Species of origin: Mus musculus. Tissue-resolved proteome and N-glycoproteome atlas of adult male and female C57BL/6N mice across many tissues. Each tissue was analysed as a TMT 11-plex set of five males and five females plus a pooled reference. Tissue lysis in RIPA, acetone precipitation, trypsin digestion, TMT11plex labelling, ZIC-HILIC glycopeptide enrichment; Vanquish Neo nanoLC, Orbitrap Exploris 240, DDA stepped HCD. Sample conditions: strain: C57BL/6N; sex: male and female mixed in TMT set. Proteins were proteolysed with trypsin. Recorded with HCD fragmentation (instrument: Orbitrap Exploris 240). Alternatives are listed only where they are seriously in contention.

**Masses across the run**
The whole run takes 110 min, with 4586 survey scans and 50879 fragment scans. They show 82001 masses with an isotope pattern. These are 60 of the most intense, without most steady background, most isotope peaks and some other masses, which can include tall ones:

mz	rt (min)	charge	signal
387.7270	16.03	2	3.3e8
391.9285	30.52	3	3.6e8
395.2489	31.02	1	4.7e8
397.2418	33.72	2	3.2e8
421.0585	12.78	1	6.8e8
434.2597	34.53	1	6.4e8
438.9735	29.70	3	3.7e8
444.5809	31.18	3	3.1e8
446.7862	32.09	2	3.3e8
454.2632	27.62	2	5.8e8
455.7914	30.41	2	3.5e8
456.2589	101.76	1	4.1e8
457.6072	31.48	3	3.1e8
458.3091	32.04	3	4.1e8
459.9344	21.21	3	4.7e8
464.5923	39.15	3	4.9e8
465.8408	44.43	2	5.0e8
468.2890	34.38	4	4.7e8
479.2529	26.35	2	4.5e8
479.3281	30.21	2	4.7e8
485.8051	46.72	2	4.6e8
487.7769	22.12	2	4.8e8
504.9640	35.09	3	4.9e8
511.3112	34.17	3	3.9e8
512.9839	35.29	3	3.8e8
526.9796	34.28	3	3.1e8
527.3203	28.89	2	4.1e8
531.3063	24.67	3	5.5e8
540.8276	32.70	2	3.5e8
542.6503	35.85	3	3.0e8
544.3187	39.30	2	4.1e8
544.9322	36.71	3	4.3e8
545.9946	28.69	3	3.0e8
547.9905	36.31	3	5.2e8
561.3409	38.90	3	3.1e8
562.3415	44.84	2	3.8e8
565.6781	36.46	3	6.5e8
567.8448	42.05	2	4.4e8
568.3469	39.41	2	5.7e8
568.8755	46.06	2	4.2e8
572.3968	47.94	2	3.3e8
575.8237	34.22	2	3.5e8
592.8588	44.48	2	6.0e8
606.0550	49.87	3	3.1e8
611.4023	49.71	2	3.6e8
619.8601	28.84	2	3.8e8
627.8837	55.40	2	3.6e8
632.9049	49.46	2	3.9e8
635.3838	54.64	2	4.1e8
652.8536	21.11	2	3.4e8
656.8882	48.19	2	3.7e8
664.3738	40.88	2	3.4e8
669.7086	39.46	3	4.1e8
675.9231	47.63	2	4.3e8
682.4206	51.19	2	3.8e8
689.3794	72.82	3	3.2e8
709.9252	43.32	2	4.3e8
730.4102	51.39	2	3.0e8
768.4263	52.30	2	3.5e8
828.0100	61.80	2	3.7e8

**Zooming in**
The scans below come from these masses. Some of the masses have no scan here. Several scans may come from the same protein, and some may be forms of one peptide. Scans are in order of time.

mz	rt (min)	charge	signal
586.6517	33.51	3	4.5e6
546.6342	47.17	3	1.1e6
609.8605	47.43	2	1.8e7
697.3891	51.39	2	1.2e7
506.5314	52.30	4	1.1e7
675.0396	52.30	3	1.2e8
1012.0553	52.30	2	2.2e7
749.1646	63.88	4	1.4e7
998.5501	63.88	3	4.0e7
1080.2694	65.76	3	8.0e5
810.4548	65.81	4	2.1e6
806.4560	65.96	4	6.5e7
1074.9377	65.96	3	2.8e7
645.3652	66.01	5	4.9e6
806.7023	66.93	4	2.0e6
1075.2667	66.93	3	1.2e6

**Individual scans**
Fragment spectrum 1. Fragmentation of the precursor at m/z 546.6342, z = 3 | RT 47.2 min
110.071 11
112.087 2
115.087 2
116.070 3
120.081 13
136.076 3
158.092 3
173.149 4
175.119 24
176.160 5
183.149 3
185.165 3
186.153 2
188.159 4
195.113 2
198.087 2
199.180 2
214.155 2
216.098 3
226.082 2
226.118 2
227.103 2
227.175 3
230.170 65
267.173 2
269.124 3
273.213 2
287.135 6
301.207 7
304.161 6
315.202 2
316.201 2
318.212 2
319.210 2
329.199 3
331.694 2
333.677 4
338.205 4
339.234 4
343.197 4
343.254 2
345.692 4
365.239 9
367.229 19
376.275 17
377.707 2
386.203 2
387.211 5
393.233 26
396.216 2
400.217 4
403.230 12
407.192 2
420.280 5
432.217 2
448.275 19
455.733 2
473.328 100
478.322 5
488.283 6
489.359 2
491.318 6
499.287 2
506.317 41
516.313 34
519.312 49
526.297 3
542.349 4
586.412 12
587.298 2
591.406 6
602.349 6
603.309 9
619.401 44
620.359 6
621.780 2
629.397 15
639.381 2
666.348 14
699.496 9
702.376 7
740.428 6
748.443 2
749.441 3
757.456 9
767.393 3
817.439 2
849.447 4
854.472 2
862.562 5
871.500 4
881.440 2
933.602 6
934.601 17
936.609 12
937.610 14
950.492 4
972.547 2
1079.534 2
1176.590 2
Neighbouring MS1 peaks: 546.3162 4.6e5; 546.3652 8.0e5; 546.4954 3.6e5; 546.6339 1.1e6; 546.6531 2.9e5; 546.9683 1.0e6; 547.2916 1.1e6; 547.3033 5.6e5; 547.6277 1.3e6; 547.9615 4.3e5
Proposed peptide: [TMT6plex]-AFAM[Oxidation]TNQILVER [firm, 99%]
Assignments:
112.09 → immonium R-NH3
120.08 → immonium F
158.09 → y1-NH3
175.12 → y1
230.17 → cleaved tag
273.21 → a1
287.14 → y2-NH3
301.21 → b1
304.16 → y2
315.20 → y5^2
386.20 → y3-NH3
403.23 → y3
420.28 → a2
448.28 → b2
491.32 → a3
499.29 → y4-NH3
516.31 → y4
519.31 → b3
587.30 → y10-NH3^2
602.35 → b4-CH4SO
629.40 → y5
666.35 → b4
740.43 → y6-NH3
757.46 → y6
767.39 → b5
817.44 → b6-CH4SO
854.47 → y7-NH3
871.50 → y7
881.44 → b6
972.55 → y8

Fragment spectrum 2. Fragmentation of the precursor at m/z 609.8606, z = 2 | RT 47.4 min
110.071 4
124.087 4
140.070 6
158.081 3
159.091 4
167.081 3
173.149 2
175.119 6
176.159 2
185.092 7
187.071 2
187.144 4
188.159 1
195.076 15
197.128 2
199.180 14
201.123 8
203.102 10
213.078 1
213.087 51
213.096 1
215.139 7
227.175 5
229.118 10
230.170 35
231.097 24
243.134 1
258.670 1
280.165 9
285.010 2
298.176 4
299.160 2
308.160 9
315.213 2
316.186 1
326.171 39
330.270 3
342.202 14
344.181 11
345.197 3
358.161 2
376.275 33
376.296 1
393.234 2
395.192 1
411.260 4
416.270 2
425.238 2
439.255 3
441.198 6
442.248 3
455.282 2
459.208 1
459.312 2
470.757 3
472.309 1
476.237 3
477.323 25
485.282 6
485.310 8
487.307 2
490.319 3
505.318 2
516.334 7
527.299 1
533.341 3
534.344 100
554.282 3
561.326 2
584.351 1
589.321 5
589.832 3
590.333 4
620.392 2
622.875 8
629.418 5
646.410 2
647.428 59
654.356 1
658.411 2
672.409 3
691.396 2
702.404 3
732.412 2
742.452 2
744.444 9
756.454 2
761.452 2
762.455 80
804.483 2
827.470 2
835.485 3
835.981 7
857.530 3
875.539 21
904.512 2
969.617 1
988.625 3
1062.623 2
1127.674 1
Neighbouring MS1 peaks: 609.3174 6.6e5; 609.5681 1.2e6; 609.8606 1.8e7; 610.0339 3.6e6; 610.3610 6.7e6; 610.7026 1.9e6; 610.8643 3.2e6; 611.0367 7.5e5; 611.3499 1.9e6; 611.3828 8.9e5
Proposed peptide: ETLIDLGTK[TMT6plex] [firm, 99%]
Assignments:
187.14 → int. TL-CO
197.13 → int. TL-H2O
199.18 → int. LI-CO
201.12 → int. ID-CO
203.10 → a2
213.09 → b2-H2O
215.14 → int. TL
227.18 → int. LI
229.12 → int. ID
230.17 → cleaved tag
231.10 → b2
315.21 → y4-H2O^2
316.19 → a3
326.17 → b3-H2O
342.20 → int. LID
344.18 → b3
376.28 → y1
439.26 → b4-H2O
459.31 → y2-H2O
477.32 → y2
516.33 → y3-H2O
534.34 → y3
554.28 → b5-H2O
629.42 → y4-H2O
647.43 → y4
744.44 → y5-H2O
762.46 → y5
857.53 → y6-H2O
875.54 → y6
988.63 → y7

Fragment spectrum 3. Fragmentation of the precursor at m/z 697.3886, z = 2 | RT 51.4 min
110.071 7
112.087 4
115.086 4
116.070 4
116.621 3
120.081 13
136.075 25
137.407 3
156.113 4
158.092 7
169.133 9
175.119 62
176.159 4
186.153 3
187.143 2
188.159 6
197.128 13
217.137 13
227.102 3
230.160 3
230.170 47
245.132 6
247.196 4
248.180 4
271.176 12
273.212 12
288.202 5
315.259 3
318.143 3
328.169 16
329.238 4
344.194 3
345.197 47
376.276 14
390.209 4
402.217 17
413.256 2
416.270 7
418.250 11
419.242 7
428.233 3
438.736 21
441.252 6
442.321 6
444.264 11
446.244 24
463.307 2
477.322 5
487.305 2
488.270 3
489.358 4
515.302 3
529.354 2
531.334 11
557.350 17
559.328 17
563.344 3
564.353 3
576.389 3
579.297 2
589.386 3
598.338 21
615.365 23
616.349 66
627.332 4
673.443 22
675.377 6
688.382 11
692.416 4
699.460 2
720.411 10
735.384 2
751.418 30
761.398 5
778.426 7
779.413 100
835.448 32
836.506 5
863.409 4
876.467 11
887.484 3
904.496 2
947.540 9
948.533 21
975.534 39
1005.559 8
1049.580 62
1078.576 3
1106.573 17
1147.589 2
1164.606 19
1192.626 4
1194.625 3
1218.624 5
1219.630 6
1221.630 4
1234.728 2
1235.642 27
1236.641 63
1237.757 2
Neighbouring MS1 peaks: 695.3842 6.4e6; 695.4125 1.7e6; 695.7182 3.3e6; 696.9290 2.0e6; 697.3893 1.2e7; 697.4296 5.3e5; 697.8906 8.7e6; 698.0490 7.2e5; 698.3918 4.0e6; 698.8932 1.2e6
Proposed peptide: [TMT6plex]-DTIGYPVMIR [firm, 99%]
Assignments:
112.09 → immonium R-NH3
136.08 → immonium Y
158.09 → y1-NH3
169.13 → int. PV-CO
175.12 → y1
197.13 → int. PV
217.14 → int. MI-CO
230.17 → cleaved tag
245.13 → int. MI
271.18 → y2-NH3
288.20 → y2
318.14 → int. GYP
328.17 → int. PVM
345.20 → b1
402.22 → y3-NH3
418.25 → a2
419.24 → y3
428.23 → b2-H2O
441.25 → int. PVMI
446.24 → b2
531.33 → a3
559.33 → b3
598.34 → b4-H2O
615.37 → y5
616.35 → b4
688.38 → parent-H2O^2
751.42 → a5
761.40 → b5-H2O
778.43 → y6
779.41 → b5
835.45 → y7
876.47 → b6
947.54 → a7
948.53 → y8
975.53 → b7
1049.58 → y9
1078.58 → a8
1106.57 → b8

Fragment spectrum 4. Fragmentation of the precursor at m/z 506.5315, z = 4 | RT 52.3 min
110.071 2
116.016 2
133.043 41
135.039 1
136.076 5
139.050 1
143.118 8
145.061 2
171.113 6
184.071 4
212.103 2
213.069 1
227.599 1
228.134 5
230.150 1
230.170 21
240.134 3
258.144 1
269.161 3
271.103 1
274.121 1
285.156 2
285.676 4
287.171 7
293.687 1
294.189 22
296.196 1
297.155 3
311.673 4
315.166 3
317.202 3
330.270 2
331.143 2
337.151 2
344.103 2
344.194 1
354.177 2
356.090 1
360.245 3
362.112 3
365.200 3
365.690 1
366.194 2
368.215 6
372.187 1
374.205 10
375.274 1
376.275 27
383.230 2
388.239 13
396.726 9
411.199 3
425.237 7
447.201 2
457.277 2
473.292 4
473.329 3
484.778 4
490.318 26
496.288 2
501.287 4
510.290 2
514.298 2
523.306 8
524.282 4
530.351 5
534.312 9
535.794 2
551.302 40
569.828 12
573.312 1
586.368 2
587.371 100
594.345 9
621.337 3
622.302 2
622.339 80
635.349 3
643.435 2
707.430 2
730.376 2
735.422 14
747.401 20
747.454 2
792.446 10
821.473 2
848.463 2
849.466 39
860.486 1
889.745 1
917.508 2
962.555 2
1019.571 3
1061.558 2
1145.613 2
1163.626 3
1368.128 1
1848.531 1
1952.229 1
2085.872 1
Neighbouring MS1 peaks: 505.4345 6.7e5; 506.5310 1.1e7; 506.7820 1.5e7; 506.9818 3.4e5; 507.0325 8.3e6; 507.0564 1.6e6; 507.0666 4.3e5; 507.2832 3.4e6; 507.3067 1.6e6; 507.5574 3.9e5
Proposed peptide: [TMT6plex]-SAYALGGLGSGIC[Carbamidomethyl]PNK[TMT6plex] [firm, 99%]
Assignments:
133.04 → immonium C(cam)
136.08 → immonium Y
143.12 → int. LG-CO
145.06 → int. GS
171.11 → int. LG
212.10 → int. PN
228.13 → int. LGG
230.17 → cleaved tag
240.13 → int. LGS-H2O
258.14 → int. LGS
274.12 → int. IC[Carbamidomethyl]
285.16 → int. GGLG
285.68 → y3-NH3^2
294.19 → y3^2
315.17 → int. GLGS
317.20 → b1
331.14 → int. GIC[Carbamidomethyl]
360.25 → a2
365.69 → y4-NH3^2
374.21 → y4^2
376.28 → y1
388.24 → b2
473.29 → y2-NH3
490.32 → y2
523.31 → a3
551.30 → b3
587.37 → y3
594.35 → a4
622.34 → b4
707.43 → a5
730.38 → y4-NH3
735.42 → b5
747.40 → y4
792.45 → b6
821.47 → a7
849.47 → b7
860.49 → y5
917.51 → y6
962.56 → b8
1019.57 → b9
1061.56 → y8
1145.61 → b11-H2O
1163.63 → b11

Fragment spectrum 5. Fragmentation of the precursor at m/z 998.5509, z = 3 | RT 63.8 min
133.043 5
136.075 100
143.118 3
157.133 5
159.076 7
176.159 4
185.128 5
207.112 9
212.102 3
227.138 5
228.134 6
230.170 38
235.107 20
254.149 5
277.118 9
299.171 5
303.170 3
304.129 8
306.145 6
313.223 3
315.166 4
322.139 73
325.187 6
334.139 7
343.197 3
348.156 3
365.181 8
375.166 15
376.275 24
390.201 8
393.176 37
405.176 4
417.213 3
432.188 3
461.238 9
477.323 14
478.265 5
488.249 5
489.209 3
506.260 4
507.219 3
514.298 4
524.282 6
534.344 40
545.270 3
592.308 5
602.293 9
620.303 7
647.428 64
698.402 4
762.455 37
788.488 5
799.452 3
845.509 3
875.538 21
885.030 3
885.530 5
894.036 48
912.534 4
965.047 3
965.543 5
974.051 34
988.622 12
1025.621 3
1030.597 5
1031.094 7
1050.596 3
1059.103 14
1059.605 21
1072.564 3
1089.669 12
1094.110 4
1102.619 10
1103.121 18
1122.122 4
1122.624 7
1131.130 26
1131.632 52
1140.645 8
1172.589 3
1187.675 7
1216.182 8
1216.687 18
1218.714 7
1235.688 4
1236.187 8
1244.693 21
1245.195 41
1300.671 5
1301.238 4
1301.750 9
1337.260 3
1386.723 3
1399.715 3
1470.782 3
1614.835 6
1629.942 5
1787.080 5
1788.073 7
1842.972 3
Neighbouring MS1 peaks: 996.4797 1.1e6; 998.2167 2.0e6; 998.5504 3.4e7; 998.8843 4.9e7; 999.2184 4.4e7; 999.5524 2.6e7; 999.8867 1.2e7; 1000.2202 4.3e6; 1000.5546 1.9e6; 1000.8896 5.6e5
Compared with scan 2, this peptide measures about 1774.92 Da heavier. Shared peaks include scan 2's y1, y2, y3, y4, y5, y6 and y7.
Proposed peptide: SAYALGGLGSGIC[Carbamidomethyl]PNK[TMT6plex]ETLIDLGTK[TMT6plex] [firm, 99%]
Assignments:
133.04 → immonium C(cam)
136.08 → immonium Y
157.13 → int. AL-CO
159.08 → b2
185.13 → int. AL
207.11 → int. AY-CO
212.10 → int. PN
228.13 → int. LGG
230.17 → cleaved tag
235.11 → int. AY
299.17 → int. ALGG
304.13 → b3-H2O
306.15 → int. AYA
315.17 → int. GLGS
322.14 → b3
365.18 → a4
375.17 → b4-H2O
376.28 → y1
393.18 → b4
477.32 → y2
478.27 → a5
488.25 → b5-H2O
506.26 → b5
534.34 → y3
545.27 → b6-H2O
592.31 → a7
602.29 → b7-H2O
620.30 → b7
647.43 → y4
698.40 → int. PNK[TMT6plex]E
762.46 → y5
788.49 → y10^2
799.45 → int. PNK[TMT6plex]ET
845.51 → y11^2
875.54 → y6
885.03 → y12-H2O^2
885.53 → y12-NH3^2
894.04 → y12^2
912.53 → int. PNK[TMT6plex]ETL
965.05 → y13-H2O^2
965.54 → y13-NH3^2
974.05 → y13^2
988.62 → y7
1030.60 → y14^2
1031.09 → y14^2+i
1050.60 → y15-NH3^2
1059.10 → y15^2
1059.61 → y15^2+i
1089.67 → y8
1094.11 → y16-NH3^2
1102.62 → y16^2
1103.12 → y16^2+i
1122.12 → y17-H2O^2
1122.62 → y17-NH3^2
1131.13 → y17^2
1131.63 → y17^2+i
1187.68 → y18^2
1216.18 → y19^2
1216.69 → y19^2+i
1218.71 → y9
1235.69 → y20-H2O^2
1236.19 → y20-NH3^2
1244.69 → y20^2
1245.20 → y20^2+i
1300.67 → b24-H2O^2
1301.24 → y21^2
1301.75 → y21^2+i

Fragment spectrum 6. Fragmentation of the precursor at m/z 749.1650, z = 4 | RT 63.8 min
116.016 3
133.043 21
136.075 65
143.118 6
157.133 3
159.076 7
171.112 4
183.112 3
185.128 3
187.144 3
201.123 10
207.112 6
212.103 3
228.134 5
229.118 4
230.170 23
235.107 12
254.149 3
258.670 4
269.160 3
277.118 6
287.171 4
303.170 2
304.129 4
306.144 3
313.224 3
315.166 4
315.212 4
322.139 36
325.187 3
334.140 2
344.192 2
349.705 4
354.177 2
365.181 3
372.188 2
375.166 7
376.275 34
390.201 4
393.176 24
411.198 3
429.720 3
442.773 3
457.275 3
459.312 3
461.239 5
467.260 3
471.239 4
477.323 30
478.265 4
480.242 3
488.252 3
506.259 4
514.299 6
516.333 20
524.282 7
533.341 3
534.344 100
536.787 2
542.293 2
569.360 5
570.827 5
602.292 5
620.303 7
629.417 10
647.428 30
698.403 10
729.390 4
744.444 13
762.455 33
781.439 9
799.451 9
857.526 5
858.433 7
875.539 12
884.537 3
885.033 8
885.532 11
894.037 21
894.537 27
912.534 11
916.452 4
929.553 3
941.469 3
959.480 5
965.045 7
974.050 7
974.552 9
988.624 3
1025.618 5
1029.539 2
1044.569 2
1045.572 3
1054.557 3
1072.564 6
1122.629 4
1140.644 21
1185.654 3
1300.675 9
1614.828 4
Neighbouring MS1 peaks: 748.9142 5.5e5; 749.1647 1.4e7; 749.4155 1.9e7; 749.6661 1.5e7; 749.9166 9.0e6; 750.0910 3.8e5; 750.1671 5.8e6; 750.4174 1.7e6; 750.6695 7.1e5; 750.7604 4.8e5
Same neutral mass as scan 5, at another charge and at about the same time. Recurring here: scan 5's y2, y3, y4, y5, y6, y7, y12^2 and y13^2.
Proposed peptide: SAYALGGLGSGIC[Carbamidomethyl]PNK[TMT6plex]ETLIDLGTK[TMT6plex] [firm, 99%]
Assignments:
133.04 → immonium C(cam)
136.08 → immonium Y
143.12 → int. LG-CO
157.13 → int. AL-CO
159.08 → b2
171.11 → int. LG
185.13 → int. AL
201.12 → int. ID-CO
207.11 → int. AY-CO
212.10 → int. PN
228.13 → int. LGG
229.12 → int. ID
230.17 → cleaved tag
235.11 → int. AY
258.67 → y3-H2O^2
304.13 → b3-H2O
306.14 → int. AYA
315.17 → int. GLGS
315.21 → y4-H2O^2
322.14 → b3
365.18 → a4
375.17 → b4-H2O
376.28 → y1
393.18 → b4
459.31 → y2-H2O
477.32 → y2
478.27 → a5
488.25 → b5-H2O
506.26 → b5
516.33 → y3-H2O
534.34 → y3
569.36 → int. PNK[TMT6plex]
602.29 → b7-H2O
620.30 → b7
629.42 → y4-H2O
647.43 → y4
698.40 → int. PNK[TMT6plex]E
729.39 → int. C[Carbamidomethyl]PNK[TMT6plex]
744.44 → y5-H2O
762.46 → y5
799.45 → int. PNK[TMT6plex]ET
857.53 → y6-H2O
875.54 → y6
885.03 → y12-H2O^2
885.53 → y12-H2O^2+i
894.04 → y12^2
894.54 → y12^2+i
912.53 → int. PNK[TMT6plex]ETL
916.45 → b11-H2O
965.05 → y13-H2O^2
974.05 → y13^2
974.55 → y13^2+i
988.62 → y7
1029.54 → b12-H2O
1300.68 → b24-H2O^2

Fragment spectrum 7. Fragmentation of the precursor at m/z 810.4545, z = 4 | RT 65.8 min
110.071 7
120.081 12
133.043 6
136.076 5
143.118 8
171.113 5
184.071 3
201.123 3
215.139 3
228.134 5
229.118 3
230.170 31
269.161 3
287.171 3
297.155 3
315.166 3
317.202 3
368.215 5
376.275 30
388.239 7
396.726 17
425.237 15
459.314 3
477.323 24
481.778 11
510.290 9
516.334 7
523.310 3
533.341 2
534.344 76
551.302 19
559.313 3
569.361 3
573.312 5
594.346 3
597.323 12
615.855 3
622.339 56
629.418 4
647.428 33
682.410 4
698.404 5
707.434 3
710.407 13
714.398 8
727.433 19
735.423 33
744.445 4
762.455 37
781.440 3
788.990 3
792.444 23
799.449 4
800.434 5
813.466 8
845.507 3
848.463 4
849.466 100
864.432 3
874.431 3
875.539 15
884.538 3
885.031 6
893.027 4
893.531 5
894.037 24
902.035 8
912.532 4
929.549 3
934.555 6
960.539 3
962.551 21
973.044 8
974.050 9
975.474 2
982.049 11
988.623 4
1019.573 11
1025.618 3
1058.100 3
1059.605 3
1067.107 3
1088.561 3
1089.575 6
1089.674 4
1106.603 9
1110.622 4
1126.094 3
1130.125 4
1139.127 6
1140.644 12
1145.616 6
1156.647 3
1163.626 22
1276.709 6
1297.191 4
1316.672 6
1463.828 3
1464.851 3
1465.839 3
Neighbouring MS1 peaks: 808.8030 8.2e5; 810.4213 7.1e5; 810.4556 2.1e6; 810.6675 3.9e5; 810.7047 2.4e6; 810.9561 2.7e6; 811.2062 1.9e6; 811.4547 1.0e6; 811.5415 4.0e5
Against scan 6, this peptide measures about 245.16 Da heavier. The peaks in common include scan 6's y1, y2, y3, y4, y5, y6 and y7.
Proposed peptide: [TMT6plex]-SAYALGGLGSGIC[Carbamidomethyl]P[Oxidation]NK[TMT6plex]ETLIDLGTK[TMT6plex] [good, 90%]
Assignments:
133.04 → immonium C(cam)
136.08 → immonium Y
143.12 → int. LG-CO
171.11 → int. LG
201.12 → int. ID-CO
215.14 → int. TL
228.13 → int. LGG
229.12 → int. ID
230.17 → cleaved tag
315.17 → int. GLGS
317.20 → b1
376.28 → y1
388.24 → b2
459.31 → y2-H2O
477.32 → y2
516.33 → y3-H2O
523.31 → a3
534.34 → y3
551.30 → b3
594.35 → a4
622.34 → b4
629.42 → y4-H2O
647.43 → y4
714.40 → int. P[Oxidation]NK[TMT6plex]E
735.42 → b5
744.45 → y5-H2O
762.46 → y5
792.44 → b6
845.51 → y11^2
849.47 → b7
875.54 → y6
893.03 → y12-H2O^2
893.53 → y12-H2O^2+i
902.04 → y12^2
934.56 → a8
962.55 → b8
973.04 → y13-H2O^2
982.05 → y13^2
988.62 → y7
1019.57 → b9
1058.10 → y15-H2O^2
1067.11 → y15^2
1089.67 → y8
1106.60 → b10
1110.62 → y16^2
1126.09 → b18^2
1130.13 → y17-H2O^2
1139.13 → y17^2
1145.62 → b11-H2O
1163.63 → b11
1276.71 → b12

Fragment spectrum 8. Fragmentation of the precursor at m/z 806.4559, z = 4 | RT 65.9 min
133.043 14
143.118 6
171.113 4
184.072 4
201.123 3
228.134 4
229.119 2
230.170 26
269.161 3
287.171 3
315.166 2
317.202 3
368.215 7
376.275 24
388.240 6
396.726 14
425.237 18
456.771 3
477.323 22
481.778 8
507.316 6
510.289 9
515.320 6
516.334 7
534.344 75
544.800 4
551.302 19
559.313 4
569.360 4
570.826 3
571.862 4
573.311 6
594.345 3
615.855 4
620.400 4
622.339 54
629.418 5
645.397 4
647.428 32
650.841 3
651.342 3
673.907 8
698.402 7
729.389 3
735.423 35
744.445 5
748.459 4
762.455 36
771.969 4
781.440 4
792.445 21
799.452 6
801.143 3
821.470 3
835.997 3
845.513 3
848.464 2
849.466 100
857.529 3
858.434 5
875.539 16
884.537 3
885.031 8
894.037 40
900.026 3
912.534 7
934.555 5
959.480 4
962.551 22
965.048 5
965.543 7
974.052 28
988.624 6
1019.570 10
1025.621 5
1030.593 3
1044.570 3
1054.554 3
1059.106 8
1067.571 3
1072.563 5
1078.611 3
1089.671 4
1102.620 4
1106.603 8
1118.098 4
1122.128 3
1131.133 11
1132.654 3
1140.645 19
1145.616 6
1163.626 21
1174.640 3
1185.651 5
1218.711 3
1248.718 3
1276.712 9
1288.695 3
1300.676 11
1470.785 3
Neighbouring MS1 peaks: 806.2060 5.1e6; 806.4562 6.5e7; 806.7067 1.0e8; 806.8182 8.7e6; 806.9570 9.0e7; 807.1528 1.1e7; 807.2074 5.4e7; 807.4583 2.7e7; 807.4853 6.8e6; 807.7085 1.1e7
Relative to scan 6, this peptide measures about 229.16 Da heavier. Recurring here: that scan's y2, y3, y4, y5, y6, y7, y12^2 and y13^2. Shifted by that mass: that scan's b2 to 388.24, b3 to 551.30, b4 to 622.34, b5 to 735.42, b7 to 849.47.
Proposed peptide: [TMT6plex]-SAYALGGLGSGIC[Carbamidomethyl]PNK[TMT6plex]ETLIDLGTK[TMT6plex] [firm, 99%]
Assignments:
133.04 → immonium C(cam)
143.12 → int. LG-CO
171.11 → int. LG
201.12 → int. ID-CO
228.13 → int. LGG
229.12 → int. ID
230.17 → cleaved tag
315.17 → int. GLGS
317.20 → b1
376.28 → y1
388.24 → b2
477.32 → y2
516.33 → y3-H2O
534.34 → y3
551.30 → b3
569.36 → int. PNK[TMT6plex]
594.35 → a4
622.34 → b4
629.42 → y4-H2O
647.43 → y4
698.40 → int. PNK[TMT6plex]E
729.39 → int. C[Carbamidomethyl]PNK[TMT6plex]
735.42 → b5
744.45 → y5-H2O
762.46 → y5
792.45 → b6
799.45 → int. PNK[TMT6plex]ET
821.47 → a7
845.51 → y11^2
849.47 → b7
857.53 → y6-H2O
875.54 → y6
885.03 → y12-H2O^2
894.04 → y12^2
912.53 → int. PNK[TMT6plex]ETL
934.56 → a8
962.55 → b8
965.05 → y13-H2O^2
965.54 → y13-NH3^2
974.05 → y13^2
988.62 → y7
1019.57 → b9
1030.59 → y14^2
1059.11 → y15^2
1067.57 → b17^2
1078.61 → a10
1089.67 → y8
1102.62 → y16^2
1106.60 → b10
1118.10 → b18^2
1122.13 → y17-H2O^2
1131.13 → y17^2
1145.62 → b11-H2O
1163.63 → b11
1174.64 → b19^2
1218.71 → y9
1248.72 → a12
1276.71 → b12
1288.70 → b21^2

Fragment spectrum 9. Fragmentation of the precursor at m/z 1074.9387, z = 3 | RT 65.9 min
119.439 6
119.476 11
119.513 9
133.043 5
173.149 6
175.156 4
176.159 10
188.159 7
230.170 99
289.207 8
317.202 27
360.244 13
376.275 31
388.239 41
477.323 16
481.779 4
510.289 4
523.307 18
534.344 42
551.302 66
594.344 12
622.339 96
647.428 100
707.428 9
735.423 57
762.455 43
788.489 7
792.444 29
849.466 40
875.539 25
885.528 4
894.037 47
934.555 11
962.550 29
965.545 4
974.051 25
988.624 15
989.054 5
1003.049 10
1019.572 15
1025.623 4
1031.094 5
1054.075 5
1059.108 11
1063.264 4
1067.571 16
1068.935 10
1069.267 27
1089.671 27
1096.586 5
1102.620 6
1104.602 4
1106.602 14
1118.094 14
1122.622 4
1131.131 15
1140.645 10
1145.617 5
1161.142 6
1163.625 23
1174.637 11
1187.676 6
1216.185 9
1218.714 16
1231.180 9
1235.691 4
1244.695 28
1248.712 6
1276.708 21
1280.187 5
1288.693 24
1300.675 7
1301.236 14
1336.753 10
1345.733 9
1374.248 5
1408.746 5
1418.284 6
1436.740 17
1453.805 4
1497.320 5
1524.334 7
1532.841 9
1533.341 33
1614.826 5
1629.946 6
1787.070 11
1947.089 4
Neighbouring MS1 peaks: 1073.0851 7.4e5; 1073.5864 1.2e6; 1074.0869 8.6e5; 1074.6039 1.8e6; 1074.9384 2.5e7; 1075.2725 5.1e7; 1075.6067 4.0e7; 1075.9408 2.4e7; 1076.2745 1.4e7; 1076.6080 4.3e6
Same neutral mass as scan 8, in a different charge state and at about the same time. Recurring here: scan 8's y7, y8, y9, y12^2, y13^2, y15^2, y16^2 and y17^2.
Proposed peptide: [TMT6plex]-SAYALGGLGSGIC[Carbamidomethyl]PNK[TMT6plex]ETLIDLGTK[TMT6plex] [firm, 99%]
Assignments:
133.04 → immonium C(cam)
230.17 → cleaved tag
289.21 → a1
317.20 → b1
360.24 → a2
376.28 → y1
388.24 → b2
477.32 → y2
523.31 → a3
534.34 → y3
551.30 → b3
594.34 → a4
622.34 → b4
647.43 → y4
707.43 → a5
735.42 → b5
762.46 → y5
788.49 → y10^2
792.44 → b6
849.47 → b7
875.54 → y6
885.53 → y12-NH3^2
894.04 → y12^2
934.56 → a8
962.55 → b8
965.55 → y13-NH3^2
974.05 → y13^2
988.62 → y7
1003.05 → b16^2
1019.57 → b9
1059.11 → y15^2
1067.57 → b17^2
1068.94 → parent-H2O^3
1069.27 → parent-NH3^3
1089.67 → y8
1102.62 → y16^2
1106.60 → b10
1118.09 → b18^2
1122.62 → y17-NH3^2
1131.13 → y17^2
1145.62 → b11-H2O
1163.63 → b11
1174.64 → b19^2
1187.68 → y18^2
1216.19 → y19^2
1218.71 → y9
1231.18 → b20^2
1235.69 → y20-H2O^2
1244.70 → y20^2
1248.71 → a12
1276.71 → b12
1280.19 → b21-NH3^2
1288.69 → b21^2
1301.24 → y21^2
1336.75 → y22^2
1408.75 → a13
1418.28 → y23^2
1436.74 → b13
1453.81 → y24^2
1787.07 → y12
1947.09 → y13

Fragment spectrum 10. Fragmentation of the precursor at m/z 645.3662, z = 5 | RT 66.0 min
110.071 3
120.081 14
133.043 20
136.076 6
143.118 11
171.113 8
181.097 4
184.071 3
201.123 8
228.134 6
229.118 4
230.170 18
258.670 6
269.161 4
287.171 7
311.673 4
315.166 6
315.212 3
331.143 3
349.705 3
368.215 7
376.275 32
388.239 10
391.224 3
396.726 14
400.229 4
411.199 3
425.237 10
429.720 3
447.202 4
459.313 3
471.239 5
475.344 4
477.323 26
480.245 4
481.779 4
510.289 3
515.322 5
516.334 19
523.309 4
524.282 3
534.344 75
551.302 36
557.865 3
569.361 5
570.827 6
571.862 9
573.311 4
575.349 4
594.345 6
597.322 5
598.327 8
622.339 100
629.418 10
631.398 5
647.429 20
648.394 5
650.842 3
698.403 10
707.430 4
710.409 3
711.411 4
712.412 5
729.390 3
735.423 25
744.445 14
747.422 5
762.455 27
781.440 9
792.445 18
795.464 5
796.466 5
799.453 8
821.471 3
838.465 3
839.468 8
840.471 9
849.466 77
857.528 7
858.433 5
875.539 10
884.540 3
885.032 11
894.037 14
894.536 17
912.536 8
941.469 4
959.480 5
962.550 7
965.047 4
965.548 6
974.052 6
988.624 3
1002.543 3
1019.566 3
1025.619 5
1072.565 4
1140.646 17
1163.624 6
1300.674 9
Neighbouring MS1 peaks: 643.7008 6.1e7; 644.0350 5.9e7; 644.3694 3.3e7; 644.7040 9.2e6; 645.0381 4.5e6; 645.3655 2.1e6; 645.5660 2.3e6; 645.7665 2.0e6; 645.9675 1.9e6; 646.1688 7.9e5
Same neutral mass as scan 8, in a different charge state and at about the same time. Recurring here: scan 8's y2, y3, y4, y5, y6, y7, y12^2 and y13^2.
Proposed peptide: [TMT6plex]-SAYALGGLGSGIC[Carbamidomethyl]PNK[TMT6plex]ETLIDLGTK[TMT6plex] [firm, 99%]
Assignments:
133.04 → immonium C(cam)
136.08 → immonium Y
143.12 → int. LG-CO
171.11 → int. LG
201.12 → int. ID-CO
228.13 → int. LGG
229.12 → int. ID
230.17 → cleaved tag
258.67 → y3-H2O^2
315.17 → int. GLGS
315.21 → y4-H2O^2
331.14 → int. GIC[Carbamidomethyl]
376.28 → y1
388.24 → b2
459.31 → y2-H2O
477.32 → y2
516.33 → y3-H2O
523.31 → a3
534.34 → y3
551.30 → b3
569.36 → int. PNK[TMT6plex]
594.35 → a4
622.34 → b4
629.42 → y4-H2O
647.43 → y4
698.40 → int. PNK[TMT6plex]E
707.43 → a5
729.39 → int. C[Carbamidomethyl]PNK[TMT6plex]
735.42 → b5
744.45 → y5-H2O
762.46 → y5
792.45 → b6
799.45 → int. PNK[TMT6plex]ET
821.47 → a7
849.47 → b7
857.53 → y6-H2O
875.54 → y6
885.03 → y12-H2O^2
894.04 → y12^2
894.54 → y12^2+i
912.54 → int. PNK[TMT6plex]ETL
962.55 → b8
965.05 → y13-H2O^2
965.55 → y13-NH3^2
974.05 → y13^2
988.62 → y7
1019.57 → b9
1163.62 → b11

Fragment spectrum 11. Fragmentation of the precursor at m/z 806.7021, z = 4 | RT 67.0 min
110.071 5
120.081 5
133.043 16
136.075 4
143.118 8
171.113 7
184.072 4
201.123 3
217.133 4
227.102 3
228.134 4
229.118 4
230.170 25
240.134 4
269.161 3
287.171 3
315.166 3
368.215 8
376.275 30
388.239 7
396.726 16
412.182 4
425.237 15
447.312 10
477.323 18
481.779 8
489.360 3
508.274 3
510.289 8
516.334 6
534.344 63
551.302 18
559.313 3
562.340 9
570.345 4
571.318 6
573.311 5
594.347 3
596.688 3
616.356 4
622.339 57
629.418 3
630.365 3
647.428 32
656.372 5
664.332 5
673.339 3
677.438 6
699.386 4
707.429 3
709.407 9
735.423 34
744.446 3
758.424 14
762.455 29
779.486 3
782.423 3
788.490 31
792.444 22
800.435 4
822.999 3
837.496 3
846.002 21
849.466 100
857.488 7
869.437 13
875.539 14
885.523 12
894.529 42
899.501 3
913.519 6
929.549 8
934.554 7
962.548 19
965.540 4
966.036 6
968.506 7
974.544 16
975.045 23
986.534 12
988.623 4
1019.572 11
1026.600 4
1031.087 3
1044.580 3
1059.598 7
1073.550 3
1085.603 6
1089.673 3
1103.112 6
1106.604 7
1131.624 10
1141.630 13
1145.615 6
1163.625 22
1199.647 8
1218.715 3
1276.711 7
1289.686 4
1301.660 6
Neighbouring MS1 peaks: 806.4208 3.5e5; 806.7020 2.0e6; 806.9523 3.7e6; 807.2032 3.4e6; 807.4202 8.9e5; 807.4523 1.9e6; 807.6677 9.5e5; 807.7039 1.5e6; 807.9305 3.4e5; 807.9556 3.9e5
Against scan 10, this peptide measures about 0.98 Da heavier. Shared peaks include that scan's b11, y1, y2, y3, y4, y5, y6 and y7. Shifted by that mass, divided by the ion's charge: that scan's y12^2 to 894.53, y13^2 to 974.54.
Proposed peptide: [TMT6plex]-SAYALGGLGSGIC[Carbamidomethyl]PN[Deamidated]K[TMT6plex]ETLIDLGTK[TMT6plex] [firm, 99%]
Assignments:
133.04 → immonium C(cam)
136.08 → immonium Y
143.12 → int. LG-CO
171.11 → int. LG
201.12 → int. ID-CO
228.13 → int. LGG
229.12 → int. ID
230.17 → cleaved tag
315.17 → int. GLGS
376.28 → y1
388.24 → b2
477.32 → y2
516.33 → y3-H2O
534.34 → y3
551.30 → b3
570.35 → int. PN[Deamidated]K[TMT6plex]
594.35 → a4
596.69 → y12^3
622.34 → b4
629.42 → y4-H2O
647.43 → y4
699.39 → int. PN[Deamidated]K[TMT6plex]E
707.43 → a5
735.42 → b5
744.45 → y5-H2O
762.46 → y5
779.49 → y10-H2O^2
788.49 → y10^2
792.44 → b6
800.44 → int. PN[Deamidated]K[TMT6plex]ET
837.50 → y11-NH3^2
846.00 → y11^2
849.47 → b7
875.54 → y6
885.52 → y12-H2O^2
894.53 → y12^2
913.52 → int. PN[Deamidated]K[TMT6plex]ETL
934.55 → a8
962.55 → b8
965.54 → y13-H2O^2
966.04 → y13-NH3^2
974.54 → y13^2
975.05 → y13^2+i
988.62 → y7
1019.57 → b9
1031.09 → y14^2
1059.60 → y15^2
1089.67 → y8
1103.11 → y16^2
1106.60 → b10
1131.62 → y17^2
1145.62 → b11-H2O
1163.63 → b11
1218.72 → y9
1276.71 → b12

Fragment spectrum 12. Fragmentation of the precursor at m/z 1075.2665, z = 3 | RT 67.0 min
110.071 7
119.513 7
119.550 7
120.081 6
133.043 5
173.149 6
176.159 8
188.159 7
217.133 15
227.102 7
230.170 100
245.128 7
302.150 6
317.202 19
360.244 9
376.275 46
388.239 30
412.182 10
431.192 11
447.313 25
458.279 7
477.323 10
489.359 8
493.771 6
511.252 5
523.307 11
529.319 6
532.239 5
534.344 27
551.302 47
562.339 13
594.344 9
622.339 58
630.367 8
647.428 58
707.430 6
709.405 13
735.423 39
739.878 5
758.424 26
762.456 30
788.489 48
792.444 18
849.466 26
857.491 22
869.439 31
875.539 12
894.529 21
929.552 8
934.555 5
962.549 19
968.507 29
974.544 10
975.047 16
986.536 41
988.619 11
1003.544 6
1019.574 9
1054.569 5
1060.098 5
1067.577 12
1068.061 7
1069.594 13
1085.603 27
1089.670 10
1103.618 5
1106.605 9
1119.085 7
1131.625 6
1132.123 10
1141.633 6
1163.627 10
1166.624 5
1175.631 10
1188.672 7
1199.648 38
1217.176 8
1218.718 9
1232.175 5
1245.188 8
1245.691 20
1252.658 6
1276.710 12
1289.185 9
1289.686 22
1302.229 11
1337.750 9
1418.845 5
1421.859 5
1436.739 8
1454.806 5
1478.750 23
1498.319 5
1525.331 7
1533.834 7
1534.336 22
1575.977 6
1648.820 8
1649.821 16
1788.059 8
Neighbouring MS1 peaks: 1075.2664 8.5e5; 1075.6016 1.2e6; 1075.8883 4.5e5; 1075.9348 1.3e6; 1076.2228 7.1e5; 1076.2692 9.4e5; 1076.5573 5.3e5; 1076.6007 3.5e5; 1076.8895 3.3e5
The same neutral mass as scan 11, at another charge and at about the same time. Recurring here: scan 11's y6, y7, y8, y9, y10^2, y12^2, y13^2 and y17^2.
Proposed peptide: [TMT6plex]-SAYALGGLGSGIC[Carbamidomethyl]PN[Deamidated]K[TMT6plex]ETLIDLGTK[TMT6plex] [firm, 99%]
Assignments:
133.04 → immonium C(cam)
230.17 → cleaved tag
317.20 → b1
360.24 → a2
376.28 → y1
388.24 → b2
477.32 → y2
523.31 → a3
534.34 → y3
551.30 → b3
594.34 → a4
622.34 → b4
647.43 → y4
707.43 → a5
735.42 → b5
762.46 → y5
788.49 → y10^2
792.44 → b6
849.47 → b7
875.54 → y6
894.53 → y12^2
934.56 → a8
962.55 → b8
974.54 → y13^2
975.05 → y13^2+i
988.62 → y7
1003.54 → b16^2
1019.57 → b9
1068.06 → b17^2
1069.59 → parent-NH3^3
1089.67 → y8
1106.61 → b10
1131.63 → y17^2
1132.12 → y17^2+i
1163.63 → b11
1166.62 → b19-NH3^2
1218.72 → y9
1245.19 → y20^2
1245.69 → y20^2+i
1276.71 → b12
1289.19 → b21^2
1289.69 → b21^2+i
1436.74 → b13
1575.98 → y10
1648.82 → b15
1788.06 → y12

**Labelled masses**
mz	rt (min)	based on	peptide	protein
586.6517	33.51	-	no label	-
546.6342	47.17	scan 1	[TMT6plex]-AFAM[Oxidation]TNQILVER	Cps1
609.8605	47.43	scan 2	ETLIDLGTK[TMT6plex]	Cps1
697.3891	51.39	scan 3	[TMT6plex]-DTIGYPVMIR	Cps1
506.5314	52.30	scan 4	[TMT6plex]-SAYALGGLGSGIC[Carbamidomethyl]PNK[TMT6plex]	Cps1
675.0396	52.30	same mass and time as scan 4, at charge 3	[TMT6plex]-SAYALGGLGSGIC[Carbamidomethyl]PNK[TMT6plex]	Cps1
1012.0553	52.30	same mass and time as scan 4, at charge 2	[TMT6plex]-SAYALGGLGSGIC[Carbamidomethyl]PNK[TMT6plex]	Cps1
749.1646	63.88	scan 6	SAYALGGLGSGIC[Carbamidomethyl]PNK[TMT6plex]ETLIDLGTK[TMT6plex]	Cps1
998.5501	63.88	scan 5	SAYALGGLGSGIC[Carbamidomethyl]PNK[TMT6plex]ETLIDLGTK[TMT6plex]	Cps1
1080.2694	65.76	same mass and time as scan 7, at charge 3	[TMT6plex]-SAYALGGLGSGIC[Carbamidomethyl]P[Oxidation]NK[TMT6plex]ETLIDLGTK[TMT6plex]	Cps1
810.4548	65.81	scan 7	[TMT6plex]-SAYALGGLGSGIC[Carbamidomethyl]P[Oxidation]NK[TMT6plex]ETLIDLGTK[TMT6plex]	Cps1
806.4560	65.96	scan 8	[TMT6plex]-SAYALGGLGSGIC[Carbamidomethyl]PNK[TMT6plex]ETLIDLGTK[TMT6plex]	Cps1
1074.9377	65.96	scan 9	[TMT6plex]-SAYALGGLGSGIC[Carbamidomethyl]PNK[TMT6plex]ETLIDLGTK[TMT6plex]	Cps1
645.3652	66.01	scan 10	[TMT6plex]-SAYALGGLGSGIC[Carbamidomethyl]PNK[TMT6plex]ETLIDLGTK[TMT6plex]	Cps1
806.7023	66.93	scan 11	[TMT6plex]-SAYALGGLGSGIC[Carbamidomethyl]PN[Deamidated]K[TMT6plex]ETLIDLGTK[TMT6plex]	Cps1
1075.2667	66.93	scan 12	[TMT6plex]-SAYALGGLGSGIC[Carbamidomethyl]PN[Deamidated]K[TMT6plex]ETLIDLGTK[TMT6plex]	Cps1

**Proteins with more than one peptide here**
- Scans 1, 2, 3, 4, 5, 6, 7, 8, 9, 10, 11 and 12: 5 peptides of Carbamoyl-phosphate synthase [ammonia], mitochondrial (Cps1, Q8C196). These scans cover residues 578-624 of its 1500 residues.